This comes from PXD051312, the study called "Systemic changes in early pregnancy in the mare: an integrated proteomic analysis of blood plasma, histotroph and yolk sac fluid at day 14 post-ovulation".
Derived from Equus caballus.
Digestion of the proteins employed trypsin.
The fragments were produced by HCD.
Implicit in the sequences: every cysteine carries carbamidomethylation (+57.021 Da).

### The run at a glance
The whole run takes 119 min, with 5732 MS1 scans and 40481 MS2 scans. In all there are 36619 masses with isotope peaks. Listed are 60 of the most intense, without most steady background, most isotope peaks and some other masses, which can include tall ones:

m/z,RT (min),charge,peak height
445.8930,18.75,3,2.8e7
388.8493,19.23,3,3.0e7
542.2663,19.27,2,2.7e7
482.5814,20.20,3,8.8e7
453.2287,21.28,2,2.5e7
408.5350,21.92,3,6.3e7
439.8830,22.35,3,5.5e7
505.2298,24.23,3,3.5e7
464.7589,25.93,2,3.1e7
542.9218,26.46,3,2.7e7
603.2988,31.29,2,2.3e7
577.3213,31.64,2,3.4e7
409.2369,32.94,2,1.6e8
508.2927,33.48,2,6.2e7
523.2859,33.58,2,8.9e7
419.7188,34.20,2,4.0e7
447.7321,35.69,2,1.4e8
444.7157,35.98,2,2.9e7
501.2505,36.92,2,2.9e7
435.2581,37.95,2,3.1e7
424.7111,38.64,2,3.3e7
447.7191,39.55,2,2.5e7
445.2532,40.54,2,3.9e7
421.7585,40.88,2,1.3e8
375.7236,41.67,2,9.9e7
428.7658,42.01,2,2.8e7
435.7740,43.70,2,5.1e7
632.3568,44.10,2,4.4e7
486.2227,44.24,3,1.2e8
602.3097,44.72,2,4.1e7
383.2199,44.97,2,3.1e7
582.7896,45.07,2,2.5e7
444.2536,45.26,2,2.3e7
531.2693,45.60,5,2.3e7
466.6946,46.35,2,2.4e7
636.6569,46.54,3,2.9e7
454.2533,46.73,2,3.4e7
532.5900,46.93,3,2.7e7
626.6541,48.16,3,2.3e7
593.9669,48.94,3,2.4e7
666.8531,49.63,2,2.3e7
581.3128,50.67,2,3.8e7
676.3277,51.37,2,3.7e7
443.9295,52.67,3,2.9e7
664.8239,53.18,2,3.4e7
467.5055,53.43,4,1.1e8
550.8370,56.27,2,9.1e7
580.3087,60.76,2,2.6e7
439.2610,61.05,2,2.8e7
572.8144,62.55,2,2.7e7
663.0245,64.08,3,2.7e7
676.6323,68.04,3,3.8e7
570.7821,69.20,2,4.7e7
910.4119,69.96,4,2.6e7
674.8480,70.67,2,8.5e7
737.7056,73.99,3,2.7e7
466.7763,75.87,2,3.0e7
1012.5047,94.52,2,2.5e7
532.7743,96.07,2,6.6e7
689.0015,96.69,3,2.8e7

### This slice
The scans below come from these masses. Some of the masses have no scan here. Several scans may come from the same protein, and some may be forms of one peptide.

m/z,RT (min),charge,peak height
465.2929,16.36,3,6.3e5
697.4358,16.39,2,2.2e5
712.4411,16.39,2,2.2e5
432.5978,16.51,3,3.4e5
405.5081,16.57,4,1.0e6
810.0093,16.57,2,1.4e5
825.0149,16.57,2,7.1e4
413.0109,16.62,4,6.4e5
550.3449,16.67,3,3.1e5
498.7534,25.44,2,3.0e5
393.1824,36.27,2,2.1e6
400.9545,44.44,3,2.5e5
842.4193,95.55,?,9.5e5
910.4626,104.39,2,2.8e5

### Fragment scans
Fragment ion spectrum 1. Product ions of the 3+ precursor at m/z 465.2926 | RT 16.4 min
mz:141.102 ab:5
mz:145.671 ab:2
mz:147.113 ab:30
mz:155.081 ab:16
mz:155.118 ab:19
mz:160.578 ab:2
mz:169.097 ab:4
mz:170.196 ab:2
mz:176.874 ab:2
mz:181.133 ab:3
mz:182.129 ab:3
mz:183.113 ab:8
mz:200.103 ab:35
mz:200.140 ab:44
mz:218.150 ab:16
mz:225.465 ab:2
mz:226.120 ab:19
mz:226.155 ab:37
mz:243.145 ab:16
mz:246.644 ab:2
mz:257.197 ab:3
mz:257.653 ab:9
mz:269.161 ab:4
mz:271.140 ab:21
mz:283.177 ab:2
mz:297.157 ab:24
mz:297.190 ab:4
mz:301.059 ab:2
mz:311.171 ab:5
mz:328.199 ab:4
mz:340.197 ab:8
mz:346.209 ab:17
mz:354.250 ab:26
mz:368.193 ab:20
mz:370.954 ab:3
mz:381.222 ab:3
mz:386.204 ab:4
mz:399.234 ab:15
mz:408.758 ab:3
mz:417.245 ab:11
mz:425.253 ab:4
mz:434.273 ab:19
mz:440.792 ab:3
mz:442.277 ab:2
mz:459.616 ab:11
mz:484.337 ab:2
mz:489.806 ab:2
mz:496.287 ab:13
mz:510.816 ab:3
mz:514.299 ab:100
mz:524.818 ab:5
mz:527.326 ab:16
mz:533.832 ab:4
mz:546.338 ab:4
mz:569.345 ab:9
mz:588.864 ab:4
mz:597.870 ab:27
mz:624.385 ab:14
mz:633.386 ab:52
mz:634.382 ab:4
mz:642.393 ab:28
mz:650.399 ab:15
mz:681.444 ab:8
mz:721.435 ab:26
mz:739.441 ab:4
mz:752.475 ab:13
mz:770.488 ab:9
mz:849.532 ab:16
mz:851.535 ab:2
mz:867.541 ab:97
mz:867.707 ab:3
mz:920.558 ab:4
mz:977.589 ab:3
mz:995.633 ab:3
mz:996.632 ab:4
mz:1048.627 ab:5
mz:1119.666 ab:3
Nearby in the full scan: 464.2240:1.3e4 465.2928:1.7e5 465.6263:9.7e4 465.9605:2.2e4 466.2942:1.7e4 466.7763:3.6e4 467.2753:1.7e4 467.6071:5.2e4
Peak labels: 147.11 -> y1 +K, 218.15 -> y2 +A, 346.21 -> y4 +GA, 417.25 -> y5 +A, 514.30 -> y6 +P, 257.65 -> y6 2+, 642.39 -> y7 +K, 770.49 -> y8 +K, 867.54 -> y9 +P, 434.27 -> y9 2+, 995.63 -> y10 +K, 597.87 -> y13 2+ +GAA, 633.39 -> y14 2+ +A, 200.14 -> b2 +KA, 328.20 -> b4 +GA, 399.23 -> b5 +A, 527.33 -> b6 +K, 624.39 -> b7 +P, 752.48 -> b8 +K, 440.79 -> b9 2+ +K, 588.86 -> b13 2+, 489.81 -> y10-NH3 2+, 182.13 -> b2-H2O, 183.11 -> b2-NH3, 311.17 -> b4-NH3, 381.22 -> b5-H2O, 459.62 -> parent-NH3 3+, 141.10 -> int PA-CO, 169.10 -> int PA, 200.10 -> int AGA, 226.12 -> int PAG, 226.16 -> int KP, 257.20 -> int KK, 271.14 -> int AGAA, 297.16 -> int PAGA, 297.19 -> int AKP, 354.25 -> int KPK, 368.19 -> int PAGAA
Peptide candidates:
1. KAGAAKPKKPAGAAK	confident
Source protein: a variant or close relative of H1.2 linker histone, cluster member (H1-2, A0A9L0RHQ8)

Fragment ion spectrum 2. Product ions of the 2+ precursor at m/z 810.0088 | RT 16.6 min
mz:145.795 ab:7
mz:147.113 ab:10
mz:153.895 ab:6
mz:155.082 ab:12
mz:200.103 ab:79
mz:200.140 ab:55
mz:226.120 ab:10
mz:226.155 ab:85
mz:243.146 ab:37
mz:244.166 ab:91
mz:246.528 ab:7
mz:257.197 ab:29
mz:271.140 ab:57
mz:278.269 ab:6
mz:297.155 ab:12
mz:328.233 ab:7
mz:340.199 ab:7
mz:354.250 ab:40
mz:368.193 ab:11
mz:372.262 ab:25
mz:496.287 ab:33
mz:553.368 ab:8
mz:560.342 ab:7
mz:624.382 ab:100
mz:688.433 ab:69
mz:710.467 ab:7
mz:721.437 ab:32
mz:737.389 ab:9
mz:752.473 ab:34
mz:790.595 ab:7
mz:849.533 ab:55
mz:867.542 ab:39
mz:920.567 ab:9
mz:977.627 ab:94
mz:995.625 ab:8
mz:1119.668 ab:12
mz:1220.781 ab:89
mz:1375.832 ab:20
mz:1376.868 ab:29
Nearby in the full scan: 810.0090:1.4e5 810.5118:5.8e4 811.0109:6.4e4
Peak labels: 147.11 -> y1 +K, 244.17 -> y2 +P, 372.26 -> y3 +K, 867.54 -> y9, 995.63 -> y10 +K, 1220.78 -> y12 +PK, 710.47 -> y14 2+ +AK, 200.10 -> b3 +AGA, 271.14 -> b4 +A, 496.29 -> b6 +KP, 624.38 -> b7 +K, 752.47 -> b8 +K, 849.53 -> b9 +P, 920.57 -> b10 +A, 1119.67 -> b13 +GAA, 560.34 -> b13 2+, 1375.83 -> b15 +KK, 688.43 -> b15 2+, 226.16 -> y2-H2O, 354.25 -> y3-H2O, 243.15 -> a4, 200.14 -> int AK, 226.12 -> int PAG, 257.20 -> int KK, 297.16 -> int PAGA, 328.23 -> int AKK, 368.19 -> int PAGAA
Peptide candidates:
1. AGAAKPKKPAGAAKKPK	confident
Source protein: a variant or close relative of H1.2 linker histone, cluster member (H1-2, A0A9L0RHQ8)

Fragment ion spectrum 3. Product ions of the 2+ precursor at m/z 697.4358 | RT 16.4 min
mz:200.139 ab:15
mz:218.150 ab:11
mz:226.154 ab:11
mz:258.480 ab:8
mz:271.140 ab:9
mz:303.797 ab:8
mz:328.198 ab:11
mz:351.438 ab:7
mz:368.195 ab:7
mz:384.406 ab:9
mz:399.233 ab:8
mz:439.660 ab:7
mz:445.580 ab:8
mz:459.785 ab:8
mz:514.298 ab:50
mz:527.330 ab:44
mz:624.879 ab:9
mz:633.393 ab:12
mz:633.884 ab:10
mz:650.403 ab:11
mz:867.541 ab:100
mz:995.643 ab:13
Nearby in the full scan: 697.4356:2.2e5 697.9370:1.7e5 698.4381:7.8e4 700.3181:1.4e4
Same neutral mass as scan 1, at another charge and at about the same time. The peaks in common include that scan's b4, b5, b6, y2, y6, y9, y10 and y14 2+.
Peak labels: 218.15 -> y2 +AK, 514.30 -> y6, 867.54 -> y9 +PKK, 995.64 -> y10 +K, 633.39 -> y14 2+, 200.14 -> b2 +KA, 328.20 -> b4 +GA, 399.23 -> b5 +A, 527.33 -> b6 +K, 624.88 -> y14-NH3 2+, 226.15 -> int KP, 271.14 -> int AGAA, 368.20 -> int PAGAA
Peptide candidates:
1. KAGAAKPKKPAGAAK	confident
Source protein: a variant or close relative of H1.2 linker histone, cluster member (H1-2, A0A9L0RHQ8)

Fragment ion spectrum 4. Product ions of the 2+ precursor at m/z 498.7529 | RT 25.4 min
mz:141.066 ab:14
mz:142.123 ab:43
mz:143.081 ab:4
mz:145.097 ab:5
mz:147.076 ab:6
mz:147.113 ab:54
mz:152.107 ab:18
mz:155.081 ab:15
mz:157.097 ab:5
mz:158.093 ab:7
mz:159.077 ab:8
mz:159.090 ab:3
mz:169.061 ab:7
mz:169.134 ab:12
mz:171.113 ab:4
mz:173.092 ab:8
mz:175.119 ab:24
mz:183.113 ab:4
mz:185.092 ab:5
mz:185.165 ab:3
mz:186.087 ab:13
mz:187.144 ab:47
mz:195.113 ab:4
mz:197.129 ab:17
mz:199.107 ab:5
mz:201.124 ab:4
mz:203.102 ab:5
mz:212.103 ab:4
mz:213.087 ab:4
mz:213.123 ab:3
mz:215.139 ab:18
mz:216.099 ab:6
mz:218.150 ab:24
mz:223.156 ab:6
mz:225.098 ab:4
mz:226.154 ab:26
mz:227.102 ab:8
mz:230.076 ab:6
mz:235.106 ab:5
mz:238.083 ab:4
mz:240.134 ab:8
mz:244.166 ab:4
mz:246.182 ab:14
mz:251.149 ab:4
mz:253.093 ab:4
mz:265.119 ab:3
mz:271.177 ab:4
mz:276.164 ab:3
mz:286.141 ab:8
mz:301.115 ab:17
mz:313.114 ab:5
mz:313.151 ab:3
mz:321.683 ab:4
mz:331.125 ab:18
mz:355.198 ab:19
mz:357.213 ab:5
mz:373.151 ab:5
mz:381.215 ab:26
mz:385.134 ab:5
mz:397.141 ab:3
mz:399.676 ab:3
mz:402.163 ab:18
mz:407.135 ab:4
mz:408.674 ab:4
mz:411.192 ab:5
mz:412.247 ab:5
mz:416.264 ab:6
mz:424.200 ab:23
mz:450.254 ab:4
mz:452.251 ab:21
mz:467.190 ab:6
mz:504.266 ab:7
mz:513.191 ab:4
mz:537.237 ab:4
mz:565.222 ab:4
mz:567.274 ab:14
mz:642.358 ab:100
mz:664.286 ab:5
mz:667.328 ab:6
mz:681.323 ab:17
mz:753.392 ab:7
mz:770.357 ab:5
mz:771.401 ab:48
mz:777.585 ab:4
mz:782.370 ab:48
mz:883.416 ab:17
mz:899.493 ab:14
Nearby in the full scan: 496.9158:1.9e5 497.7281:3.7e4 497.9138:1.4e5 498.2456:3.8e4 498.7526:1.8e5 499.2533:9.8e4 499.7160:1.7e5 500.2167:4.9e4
Peak labels: 147.11 -> y1 +K, 218.15 -> y2 +A, 381.22 -> y3 +Y, 452.25 -> y4 +A, 567.27 -> y5 +D, 681.32 -> y6 +N, 782.37 -> y7 +T, 883.42 -> y8 +T, 215.14 -> b2 +LT, 201.12 -> y2-NH3, 197.13 -> b2-H2O, 187.14 -> a2, 301.12 -> int NDA, 313.11 -> int TND-H2O, 331.13 -> int TND, 402.16 -> int TNDA
Peptide candidates:
1. LTTNDAYAK	confident
Source protein: glycogenin glucosyltransferase (GYG1, A0A9L0SQX5)

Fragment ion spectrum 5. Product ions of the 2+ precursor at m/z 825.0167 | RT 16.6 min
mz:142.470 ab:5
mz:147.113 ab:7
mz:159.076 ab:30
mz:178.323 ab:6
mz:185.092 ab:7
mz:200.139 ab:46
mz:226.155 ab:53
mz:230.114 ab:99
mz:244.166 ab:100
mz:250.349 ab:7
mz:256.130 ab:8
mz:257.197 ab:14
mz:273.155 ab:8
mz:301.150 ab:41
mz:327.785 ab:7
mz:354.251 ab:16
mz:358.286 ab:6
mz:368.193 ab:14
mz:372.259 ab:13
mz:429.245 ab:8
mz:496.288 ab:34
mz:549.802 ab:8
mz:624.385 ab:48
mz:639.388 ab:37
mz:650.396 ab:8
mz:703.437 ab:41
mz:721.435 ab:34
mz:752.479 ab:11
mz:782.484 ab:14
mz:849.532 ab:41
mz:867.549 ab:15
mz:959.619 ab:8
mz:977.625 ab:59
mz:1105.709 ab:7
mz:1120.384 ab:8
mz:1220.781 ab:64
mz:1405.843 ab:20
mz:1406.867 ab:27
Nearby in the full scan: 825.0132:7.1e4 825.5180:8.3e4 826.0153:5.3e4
Peak labels: 147.11 -> y1 +K, 244.17 -> y2 +P, 372.26 -> y3 +K, 867.55 -> y9, 1220.78 -> y12 +PKK, 159.08 -> b2 +TG, 230.11 -> b3 +A, 301.15 -> b4 +A, 429.25 -> b5 +K, 782.48 -> b8 +PKK, 639.39 -> b14 2+, 703.44 -> b15 2+ +K, 226.16 -> y2-H2O, 354.25 -> y3-H2O, 273.16 -> a4, 200.14 -> int AK, 257.20 -> int KK, 368.19 -> int PAGAA, 496.29 -> int PAGAAK
Peptide candidates:
1. TGAAKPKKPAGAAKKPK	confident
Source protein: H1.2 linker histone, cluster member (H1-2, A0A9L0RHQ8)

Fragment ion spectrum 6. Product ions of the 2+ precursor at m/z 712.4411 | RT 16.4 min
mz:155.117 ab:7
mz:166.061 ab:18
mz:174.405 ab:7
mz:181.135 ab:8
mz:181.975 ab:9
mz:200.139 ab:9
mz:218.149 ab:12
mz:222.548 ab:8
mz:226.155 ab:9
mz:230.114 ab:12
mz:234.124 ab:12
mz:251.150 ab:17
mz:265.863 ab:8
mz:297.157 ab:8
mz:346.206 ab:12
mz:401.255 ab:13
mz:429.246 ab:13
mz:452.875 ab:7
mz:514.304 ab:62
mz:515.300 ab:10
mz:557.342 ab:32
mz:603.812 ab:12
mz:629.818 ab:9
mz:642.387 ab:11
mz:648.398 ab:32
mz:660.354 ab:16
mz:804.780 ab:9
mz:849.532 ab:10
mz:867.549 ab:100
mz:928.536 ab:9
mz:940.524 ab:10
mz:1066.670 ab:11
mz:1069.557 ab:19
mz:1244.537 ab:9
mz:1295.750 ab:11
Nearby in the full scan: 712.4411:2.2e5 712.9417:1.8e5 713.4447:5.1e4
Peak labels: 218.15 -> y2 +AK, 346.21 -> y4 +GA, 514.30 -> y6 +PA, 642.39 -> y7 +K, 867.55 -> y9 +PK, 1066.67 -> y11 +AK, 648.40 -> y14 2+ +TGA, 429.25 -> b5, 557.34 -> b6 +K, 200.14 -> y2-H2O, 226.16 -> int KP, 230.11 -> int TGA, 297.16 -> int PAGA
Peptide candidates:
1. KTGAAKPKKPAGAAK	confident
Source protein: H1.2 linker histone, cluster member (H1-2, A0A9L0RHQ8)

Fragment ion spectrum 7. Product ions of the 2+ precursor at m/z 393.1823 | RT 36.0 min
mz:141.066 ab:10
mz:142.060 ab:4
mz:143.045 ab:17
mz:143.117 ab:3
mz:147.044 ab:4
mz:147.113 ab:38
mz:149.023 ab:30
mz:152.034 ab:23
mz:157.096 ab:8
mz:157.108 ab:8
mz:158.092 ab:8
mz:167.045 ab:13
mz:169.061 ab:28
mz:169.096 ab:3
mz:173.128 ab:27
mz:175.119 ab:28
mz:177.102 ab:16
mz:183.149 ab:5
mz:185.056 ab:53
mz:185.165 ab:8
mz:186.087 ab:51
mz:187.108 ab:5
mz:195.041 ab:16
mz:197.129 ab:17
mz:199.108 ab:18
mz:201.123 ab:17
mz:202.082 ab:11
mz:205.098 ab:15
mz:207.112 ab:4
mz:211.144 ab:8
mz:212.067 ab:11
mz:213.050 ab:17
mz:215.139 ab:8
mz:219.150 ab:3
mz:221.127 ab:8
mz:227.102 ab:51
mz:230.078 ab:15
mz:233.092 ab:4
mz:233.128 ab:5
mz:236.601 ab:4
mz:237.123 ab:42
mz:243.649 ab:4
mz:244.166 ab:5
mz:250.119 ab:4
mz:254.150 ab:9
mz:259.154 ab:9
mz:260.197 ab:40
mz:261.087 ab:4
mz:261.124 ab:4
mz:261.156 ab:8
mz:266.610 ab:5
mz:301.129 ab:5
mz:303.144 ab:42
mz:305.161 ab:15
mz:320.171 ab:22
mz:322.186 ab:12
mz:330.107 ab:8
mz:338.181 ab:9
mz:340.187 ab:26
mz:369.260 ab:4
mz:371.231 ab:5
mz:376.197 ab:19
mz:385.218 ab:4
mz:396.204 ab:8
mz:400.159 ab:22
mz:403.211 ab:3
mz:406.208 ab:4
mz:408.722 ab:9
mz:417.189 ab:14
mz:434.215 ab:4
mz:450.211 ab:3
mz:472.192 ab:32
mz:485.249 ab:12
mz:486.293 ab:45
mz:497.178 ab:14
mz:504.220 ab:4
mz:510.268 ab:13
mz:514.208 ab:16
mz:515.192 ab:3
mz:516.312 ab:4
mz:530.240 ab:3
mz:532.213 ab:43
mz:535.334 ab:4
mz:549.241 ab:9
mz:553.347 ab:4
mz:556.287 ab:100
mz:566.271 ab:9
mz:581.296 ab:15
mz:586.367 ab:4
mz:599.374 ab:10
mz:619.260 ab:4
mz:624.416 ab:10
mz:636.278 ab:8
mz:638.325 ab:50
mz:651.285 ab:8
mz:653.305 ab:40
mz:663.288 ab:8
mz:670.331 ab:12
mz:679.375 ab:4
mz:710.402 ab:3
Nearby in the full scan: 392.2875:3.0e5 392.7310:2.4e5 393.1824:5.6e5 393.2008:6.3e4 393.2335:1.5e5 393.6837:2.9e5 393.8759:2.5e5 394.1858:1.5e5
Peak labels: nothing assigned
Peptide candidates: no reliable match

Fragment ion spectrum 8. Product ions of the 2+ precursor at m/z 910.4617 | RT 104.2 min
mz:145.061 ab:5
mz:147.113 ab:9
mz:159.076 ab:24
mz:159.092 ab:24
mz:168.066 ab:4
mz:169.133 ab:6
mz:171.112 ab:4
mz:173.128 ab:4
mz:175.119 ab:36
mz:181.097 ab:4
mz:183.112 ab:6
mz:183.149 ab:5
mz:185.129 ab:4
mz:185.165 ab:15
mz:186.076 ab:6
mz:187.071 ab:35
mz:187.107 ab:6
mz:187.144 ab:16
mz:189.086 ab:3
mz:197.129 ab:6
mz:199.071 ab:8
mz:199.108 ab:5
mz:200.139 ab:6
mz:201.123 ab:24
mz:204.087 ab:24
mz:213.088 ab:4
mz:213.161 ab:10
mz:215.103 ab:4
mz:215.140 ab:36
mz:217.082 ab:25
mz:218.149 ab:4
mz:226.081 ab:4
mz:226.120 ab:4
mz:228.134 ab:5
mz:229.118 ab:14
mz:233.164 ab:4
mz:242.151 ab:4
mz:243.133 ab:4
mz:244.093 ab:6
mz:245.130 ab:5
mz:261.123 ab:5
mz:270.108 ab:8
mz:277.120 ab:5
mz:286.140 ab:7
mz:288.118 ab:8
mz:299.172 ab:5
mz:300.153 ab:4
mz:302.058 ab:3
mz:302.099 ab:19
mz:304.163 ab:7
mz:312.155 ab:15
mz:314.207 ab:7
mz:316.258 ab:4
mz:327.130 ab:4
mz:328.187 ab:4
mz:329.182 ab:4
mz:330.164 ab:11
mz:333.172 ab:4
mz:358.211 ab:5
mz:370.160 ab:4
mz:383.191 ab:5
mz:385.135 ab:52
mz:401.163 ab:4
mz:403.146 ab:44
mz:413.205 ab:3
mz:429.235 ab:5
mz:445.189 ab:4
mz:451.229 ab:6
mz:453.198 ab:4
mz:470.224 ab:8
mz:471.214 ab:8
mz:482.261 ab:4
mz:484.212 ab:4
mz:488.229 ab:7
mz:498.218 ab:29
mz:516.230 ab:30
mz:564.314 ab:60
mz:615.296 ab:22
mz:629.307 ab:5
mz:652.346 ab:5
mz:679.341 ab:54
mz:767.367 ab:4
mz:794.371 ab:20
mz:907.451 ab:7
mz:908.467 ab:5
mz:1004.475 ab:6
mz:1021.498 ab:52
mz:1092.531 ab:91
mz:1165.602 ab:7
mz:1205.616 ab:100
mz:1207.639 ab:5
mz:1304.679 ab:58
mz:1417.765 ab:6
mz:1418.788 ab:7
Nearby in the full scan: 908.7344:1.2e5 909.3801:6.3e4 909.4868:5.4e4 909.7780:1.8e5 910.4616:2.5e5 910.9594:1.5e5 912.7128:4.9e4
Peak labels: 175.12 -> y1 +R, 304.16 -> y2 +E, 451.23 -> y3 +F, 564.31 -> y4 +L, 679.34 -> y5 +D, 794.37 -> y6 +D, 907.45 -> y7 +I, 1021.50 -> y8 +N, 1092.53 -> y9 +A, 1205.62 -> y10 +L, 1304.68 -> y11 +V, 1417.77 -> y12 +L, 187.07 -> b2 +DA, 302.10 -> b3 +D, 403.15 -> b4 +T, 516.23 -> b5 +L, 615.30 -> b6 +V, 1004.48 -> y8-NH3, 385.14 -> b4-H2O, 498.22 -> b5-H2O, 159.08 -> a2, 185.13 -> int LA, 185.17 -> int LV-CO, 187.14 -> int TL-CO, 189.09 -> int DT-CO, 197.13 -> int TL-H2O, 199.07 -> int DT-H2O, 200.14 -> int NI-CO, 201.12 -> int ID-CO, 213.16 -> int LV, 215.14 -> int TL, 217.08 -> int DT, 228.13 -> int NI, 229.12 -> int ID, 270.11 -> int ADT-H2O, 277.12 -> int FE, 288.12 -> int ADT, 299.17 -> int LAN, 312.16 -> int DTL-H2O, 314.21 -> int TLV, 330.16 -> int DTL, 429.24 -> int DTLV
Peptide candidates:
1. DADTLVLANIDDLFER	confident
Source protein: glycogenin glucosyltransferase (GYG1, A0A9L0SQX5)

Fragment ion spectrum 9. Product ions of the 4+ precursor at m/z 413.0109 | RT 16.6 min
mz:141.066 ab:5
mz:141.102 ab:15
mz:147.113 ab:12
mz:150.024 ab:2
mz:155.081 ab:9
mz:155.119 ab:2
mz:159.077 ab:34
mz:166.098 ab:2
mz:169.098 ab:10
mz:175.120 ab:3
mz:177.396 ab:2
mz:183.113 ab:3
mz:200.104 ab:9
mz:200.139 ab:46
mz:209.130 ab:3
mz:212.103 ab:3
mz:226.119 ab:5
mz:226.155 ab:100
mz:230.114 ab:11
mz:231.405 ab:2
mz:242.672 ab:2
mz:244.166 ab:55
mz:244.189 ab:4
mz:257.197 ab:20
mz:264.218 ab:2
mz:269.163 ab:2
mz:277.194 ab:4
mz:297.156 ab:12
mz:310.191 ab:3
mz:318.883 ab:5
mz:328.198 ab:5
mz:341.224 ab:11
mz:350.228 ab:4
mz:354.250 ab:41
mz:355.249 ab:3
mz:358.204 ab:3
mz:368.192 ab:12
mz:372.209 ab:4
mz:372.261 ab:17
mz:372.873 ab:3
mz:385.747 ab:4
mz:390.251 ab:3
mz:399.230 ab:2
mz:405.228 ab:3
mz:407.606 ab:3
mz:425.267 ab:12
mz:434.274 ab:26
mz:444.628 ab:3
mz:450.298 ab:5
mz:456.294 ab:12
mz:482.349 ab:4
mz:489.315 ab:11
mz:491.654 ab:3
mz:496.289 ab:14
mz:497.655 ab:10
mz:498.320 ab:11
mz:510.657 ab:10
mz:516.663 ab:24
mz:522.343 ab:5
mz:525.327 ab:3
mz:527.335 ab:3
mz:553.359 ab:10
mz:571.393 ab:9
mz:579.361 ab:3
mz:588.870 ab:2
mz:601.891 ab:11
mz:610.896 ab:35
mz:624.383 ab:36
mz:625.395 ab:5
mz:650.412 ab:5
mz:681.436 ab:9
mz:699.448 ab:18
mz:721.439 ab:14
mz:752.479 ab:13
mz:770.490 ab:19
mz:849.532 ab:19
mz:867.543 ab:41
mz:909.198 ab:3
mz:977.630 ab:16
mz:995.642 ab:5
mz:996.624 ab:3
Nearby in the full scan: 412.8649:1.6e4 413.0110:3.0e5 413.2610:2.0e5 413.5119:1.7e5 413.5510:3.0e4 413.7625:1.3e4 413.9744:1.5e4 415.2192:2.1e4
Same neutral mass as scan 5, in a different charge state and at about the same time. Shared peaks include that scan's b2, b3, y1, y2, y3 and y9.
Peak labels: 147.11 -> y1 +K, 244.17 -> y2 +P, 372.26 -> y3 +K, 571.39 -> y5 +AK, 699.45 -> y7 +GA, 350.23 -> y7 2+, 770.49 -> y8 +A, 385.75 -> y8 2+, 867.54 -> y9 +P, 434.27 -> y9 2+, 995.64 -> y10 +K, 498.32 -> y10 2+, 610.90 -> y12 2+ +PK, 450.30 -> y13 3+ +K, 497.66 -> y15 3+ +AA, 516.66 -> y16 3+ +G, 159.08 -> b2 +TG, 230.11 -> b3 +A, 226.16 -> y2-H2O, 354.25 -> y3-H2O, 482.35 -> y4-H2O, 141.07 -> b2-H2O, 212.10 -> b3-H2O, 200.10 -> int GAA, 226.12 -> int PAG, 297.16 -> int PAGA, 328.20 -> int GAAK, 368.19 -> int PAGAA, 496.29 -> int PAGAAK, 522.34 -> int PKKPA, 579.36 -> int PKKPAG
Peptide candidates:
1. TGAAKPKKPAGAAKKPK	confident
Source protein: H1.2 linker histone, cluster member (H1-2, A0A9L0RHQ8)

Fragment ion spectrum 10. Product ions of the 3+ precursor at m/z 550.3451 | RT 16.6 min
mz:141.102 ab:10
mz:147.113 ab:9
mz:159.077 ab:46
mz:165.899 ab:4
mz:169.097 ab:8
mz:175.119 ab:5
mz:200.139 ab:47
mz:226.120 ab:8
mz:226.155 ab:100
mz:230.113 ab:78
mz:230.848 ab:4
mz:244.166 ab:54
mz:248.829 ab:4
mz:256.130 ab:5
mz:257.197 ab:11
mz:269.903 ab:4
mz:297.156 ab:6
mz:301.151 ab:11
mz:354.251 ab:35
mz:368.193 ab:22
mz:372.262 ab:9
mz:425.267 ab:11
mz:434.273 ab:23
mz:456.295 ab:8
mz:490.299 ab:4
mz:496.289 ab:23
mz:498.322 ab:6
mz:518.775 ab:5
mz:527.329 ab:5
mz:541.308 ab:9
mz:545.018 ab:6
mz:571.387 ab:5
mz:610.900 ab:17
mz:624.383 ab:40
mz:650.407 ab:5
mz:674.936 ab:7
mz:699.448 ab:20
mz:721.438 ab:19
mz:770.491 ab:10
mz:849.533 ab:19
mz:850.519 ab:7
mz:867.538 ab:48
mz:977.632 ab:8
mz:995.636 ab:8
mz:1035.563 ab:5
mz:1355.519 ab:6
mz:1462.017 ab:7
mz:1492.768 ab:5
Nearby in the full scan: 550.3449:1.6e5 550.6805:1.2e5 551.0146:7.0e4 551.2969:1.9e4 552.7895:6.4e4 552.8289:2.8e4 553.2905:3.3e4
Same neutral mass as scan 9, at another charge and at about the same time. Shared peaks include scan 9's y5, y7, y8, y9, y9 2+, y10, y10 2+ and y12 2+.
Peak labels: 147.11 -> y1 +K, 244.17 -> y2 +P, 372.26 -> y3 +K, 571.39 -> y5 +AK, 699.45 -> y7 +GA, 770.49 -> y8 +A, 867.54 -> y9 +P, 434.27 -> y9 2+, 995.64 -> y10 +K, 498.32 -> y10 2+, 610.90 -> y12 2+ +PK, 674.94 -> y13 2+ +K, 159.08 -> b2 +TG, 230.11 -> b3 +A, 301.15 -> b4 +A, 226.16 -> y2-H2O, 354.25 -> y3-H2O, 850.52 -> y9-NH3, 141.10 -> int PA-CO, 169.10 -> int PA, 200.14 -> int AK, 226.12 -> int PAG, 257.20 -> int KK, 297.16 -> int PAGA, 368.19 -> int PAGAA, 496.29 -> int PAGAAK
Peptide candidates:
1. TGAAKPKKPAGAAKKPK	confident
Source protein: H1.2 linker histone, cluster member (H1-2, A0A9L0RHQ8)

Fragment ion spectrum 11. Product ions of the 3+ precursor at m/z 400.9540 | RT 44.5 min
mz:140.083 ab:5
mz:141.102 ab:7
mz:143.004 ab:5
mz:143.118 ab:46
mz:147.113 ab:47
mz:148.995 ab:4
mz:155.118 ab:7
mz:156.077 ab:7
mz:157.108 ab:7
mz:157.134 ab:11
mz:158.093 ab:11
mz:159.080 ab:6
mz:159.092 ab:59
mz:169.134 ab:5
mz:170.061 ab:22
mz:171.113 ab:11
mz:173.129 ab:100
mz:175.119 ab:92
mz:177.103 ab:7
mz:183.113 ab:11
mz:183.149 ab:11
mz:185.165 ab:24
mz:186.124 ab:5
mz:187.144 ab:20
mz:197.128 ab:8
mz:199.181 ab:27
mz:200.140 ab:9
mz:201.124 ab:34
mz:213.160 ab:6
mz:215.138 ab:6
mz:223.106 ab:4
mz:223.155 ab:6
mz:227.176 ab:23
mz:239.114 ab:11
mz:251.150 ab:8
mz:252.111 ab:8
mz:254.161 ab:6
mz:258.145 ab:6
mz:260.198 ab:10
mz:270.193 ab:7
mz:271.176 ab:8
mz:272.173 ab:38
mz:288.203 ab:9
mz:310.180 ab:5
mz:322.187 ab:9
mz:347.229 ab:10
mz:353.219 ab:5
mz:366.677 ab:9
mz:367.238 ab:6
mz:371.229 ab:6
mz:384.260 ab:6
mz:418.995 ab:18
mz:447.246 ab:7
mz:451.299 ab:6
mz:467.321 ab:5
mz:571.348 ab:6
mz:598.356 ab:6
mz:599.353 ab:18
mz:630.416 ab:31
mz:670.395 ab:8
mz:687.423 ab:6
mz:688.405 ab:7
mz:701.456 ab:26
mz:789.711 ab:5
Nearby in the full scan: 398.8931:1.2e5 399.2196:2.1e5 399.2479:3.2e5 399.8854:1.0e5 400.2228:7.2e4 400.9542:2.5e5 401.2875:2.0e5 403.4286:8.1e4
Peak labels: nothing assigned
Peptide candidates: no peptide assigned

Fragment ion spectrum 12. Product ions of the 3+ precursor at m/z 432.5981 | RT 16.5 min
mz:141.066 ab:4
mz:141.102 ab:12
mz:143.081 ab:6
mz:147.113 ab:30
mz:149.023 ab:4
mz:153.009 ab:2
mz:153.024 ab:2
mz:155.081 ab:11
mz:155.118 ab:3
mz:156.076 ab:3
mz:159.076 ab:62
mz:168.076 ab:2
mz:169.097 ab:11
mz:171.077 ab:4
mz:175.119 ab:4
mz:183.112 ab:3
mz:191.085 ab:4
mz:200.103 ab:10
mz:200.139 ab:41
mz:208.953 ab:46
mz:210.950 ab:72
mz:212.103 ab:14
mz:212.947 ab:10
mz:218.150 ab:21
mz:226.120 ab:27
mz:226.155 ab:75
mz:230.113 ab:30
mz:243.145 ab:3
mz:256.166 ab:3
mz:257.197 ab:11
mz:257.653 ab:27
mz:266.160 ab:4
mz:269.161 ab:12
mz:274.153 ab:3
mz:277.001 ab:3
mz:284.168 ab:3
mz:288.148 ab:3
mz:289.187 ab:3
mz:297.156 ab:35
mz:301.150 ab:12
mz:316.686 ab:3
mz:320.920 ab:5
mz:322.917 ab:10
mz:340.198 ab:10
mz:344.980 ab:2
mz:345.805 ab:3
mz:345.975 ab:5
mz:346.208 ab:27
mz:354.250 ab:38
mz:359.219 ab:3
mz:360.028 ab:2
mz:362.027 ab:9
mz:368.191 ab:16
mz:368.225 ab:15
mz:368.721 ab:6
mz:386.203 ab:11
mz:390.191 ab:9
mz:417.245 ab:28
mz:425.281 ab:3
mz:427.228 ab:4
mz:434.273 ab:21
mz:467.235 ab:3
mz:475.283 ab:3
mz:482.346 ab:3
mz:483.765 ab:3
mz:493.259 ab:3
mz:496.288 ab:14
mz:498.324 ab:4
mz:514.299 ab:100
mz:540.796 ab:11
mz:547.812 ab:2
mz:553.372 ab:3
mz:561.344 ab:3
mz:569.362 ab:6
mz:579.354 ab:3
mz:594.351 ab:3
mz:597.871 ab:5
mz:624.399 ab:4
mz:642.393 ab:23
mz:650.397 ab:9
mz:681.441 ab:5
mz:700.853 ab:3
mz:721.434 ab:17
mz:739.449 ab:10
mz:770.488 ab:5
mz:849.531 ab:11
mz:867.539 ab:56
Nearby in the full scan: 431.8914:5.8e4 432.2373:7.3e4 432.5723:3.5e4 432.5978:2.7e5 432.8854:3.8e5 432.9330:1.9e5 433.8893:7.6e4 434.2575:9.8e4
Against scan 6, this peptide measures about 128.10 Da lighter. Recurring here: scan 6's y2, y4, y6, y7 and y9. Moved by the same mass: that scan's b5 to 301.15 (b4 here).
Peak labels: 147.11 -> y1 +K, 218.15 -> y2 +A, 289.19 -> y3 +A, 346.21 -> y4 +G, 417.25 -> y5 +A, 514.30 -> y6 +P, 257.65 -> y6 2+, 642.39 -> y7 +K, 770.49 -> y8 +K, 867.54 -> y9 +P, 434.27 -> y9 2+, 498.32 -> y10 2+ +K, 569.36 -> y12 2+ +AA, 597.87 -> y13 2+ +G, 159.08 -> b2 +TG, 230.11 -> b3 +A, 301.15 -> b4 +A, 200.14 -> y2-H2O, 141.07 -> b2-H2O, 212.10 -> b3-H2O, 141.10 -> int PA-CO, 143.08 -> int AA, 169.10 -> int PA, 200.10 -> int GAA, 226.12 -> int PAG, 226.16 -> int KP, 257.20 -> int KK, 297.16 -> int PAGA, 354.25 -> int KPK, 368.19 -> int PAGAA, 482.35 -> int KPKK
Peptide candidates:
1. TGAAKPKKPAGAAK	confident
Source protein: H1.2 linker histone, cluster member (H1-2, A0A9L0RHQ8)

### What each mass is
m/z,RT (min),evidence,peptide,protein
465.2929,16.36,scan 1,KAGAAKPKKPAGAAK,a variant or close relative of H1-2
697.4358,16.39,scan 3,KAGAAKPKKPAGAAK,a variant or close relative of H1-2
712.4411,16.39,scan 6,KTGAAKPKKPAGAAK,H1-2
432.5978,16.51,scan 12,TGAAKPKKPAGAAK,H1-2
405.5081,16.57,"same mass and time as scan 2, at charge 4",AGAAKPKKPAGAAKKPK,a variant or close relative of H1-2
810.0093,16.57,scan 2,AGAAKPKKPAGAAKKPK,a variant or close relative of H1-2
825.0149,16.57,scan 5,TGAAKPKKPAGAAKKPK,H1-2
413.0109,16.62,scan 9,TGAAKPKKPAGAAKKPK,H1-2
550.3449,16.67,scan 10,TGAAKPKKPAGAAKKPK,H1-2
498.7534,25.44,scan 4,LTTNDAYAK,GYG1
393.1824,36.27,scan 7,unlabelled,-
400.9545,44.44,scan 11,unlabelled,-
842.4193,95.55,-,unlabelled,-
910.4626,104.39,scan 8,DADTLVLANIDDLFER,GYG1

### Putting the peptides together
- Scans 1, 2, 3, 5, 6, 9, 10 and 12: 5 peptides of H1.2 linker histone, cluster member (H1-2, A0A9L0RHQ8) or of its close relatives.
- Scans 4 and 8: 2 peptides of glycogenin glucosyltransferase (GYG1, A0A9L0SQX5). These scans cover residues 60-68 and 153-168 of its 384 residues.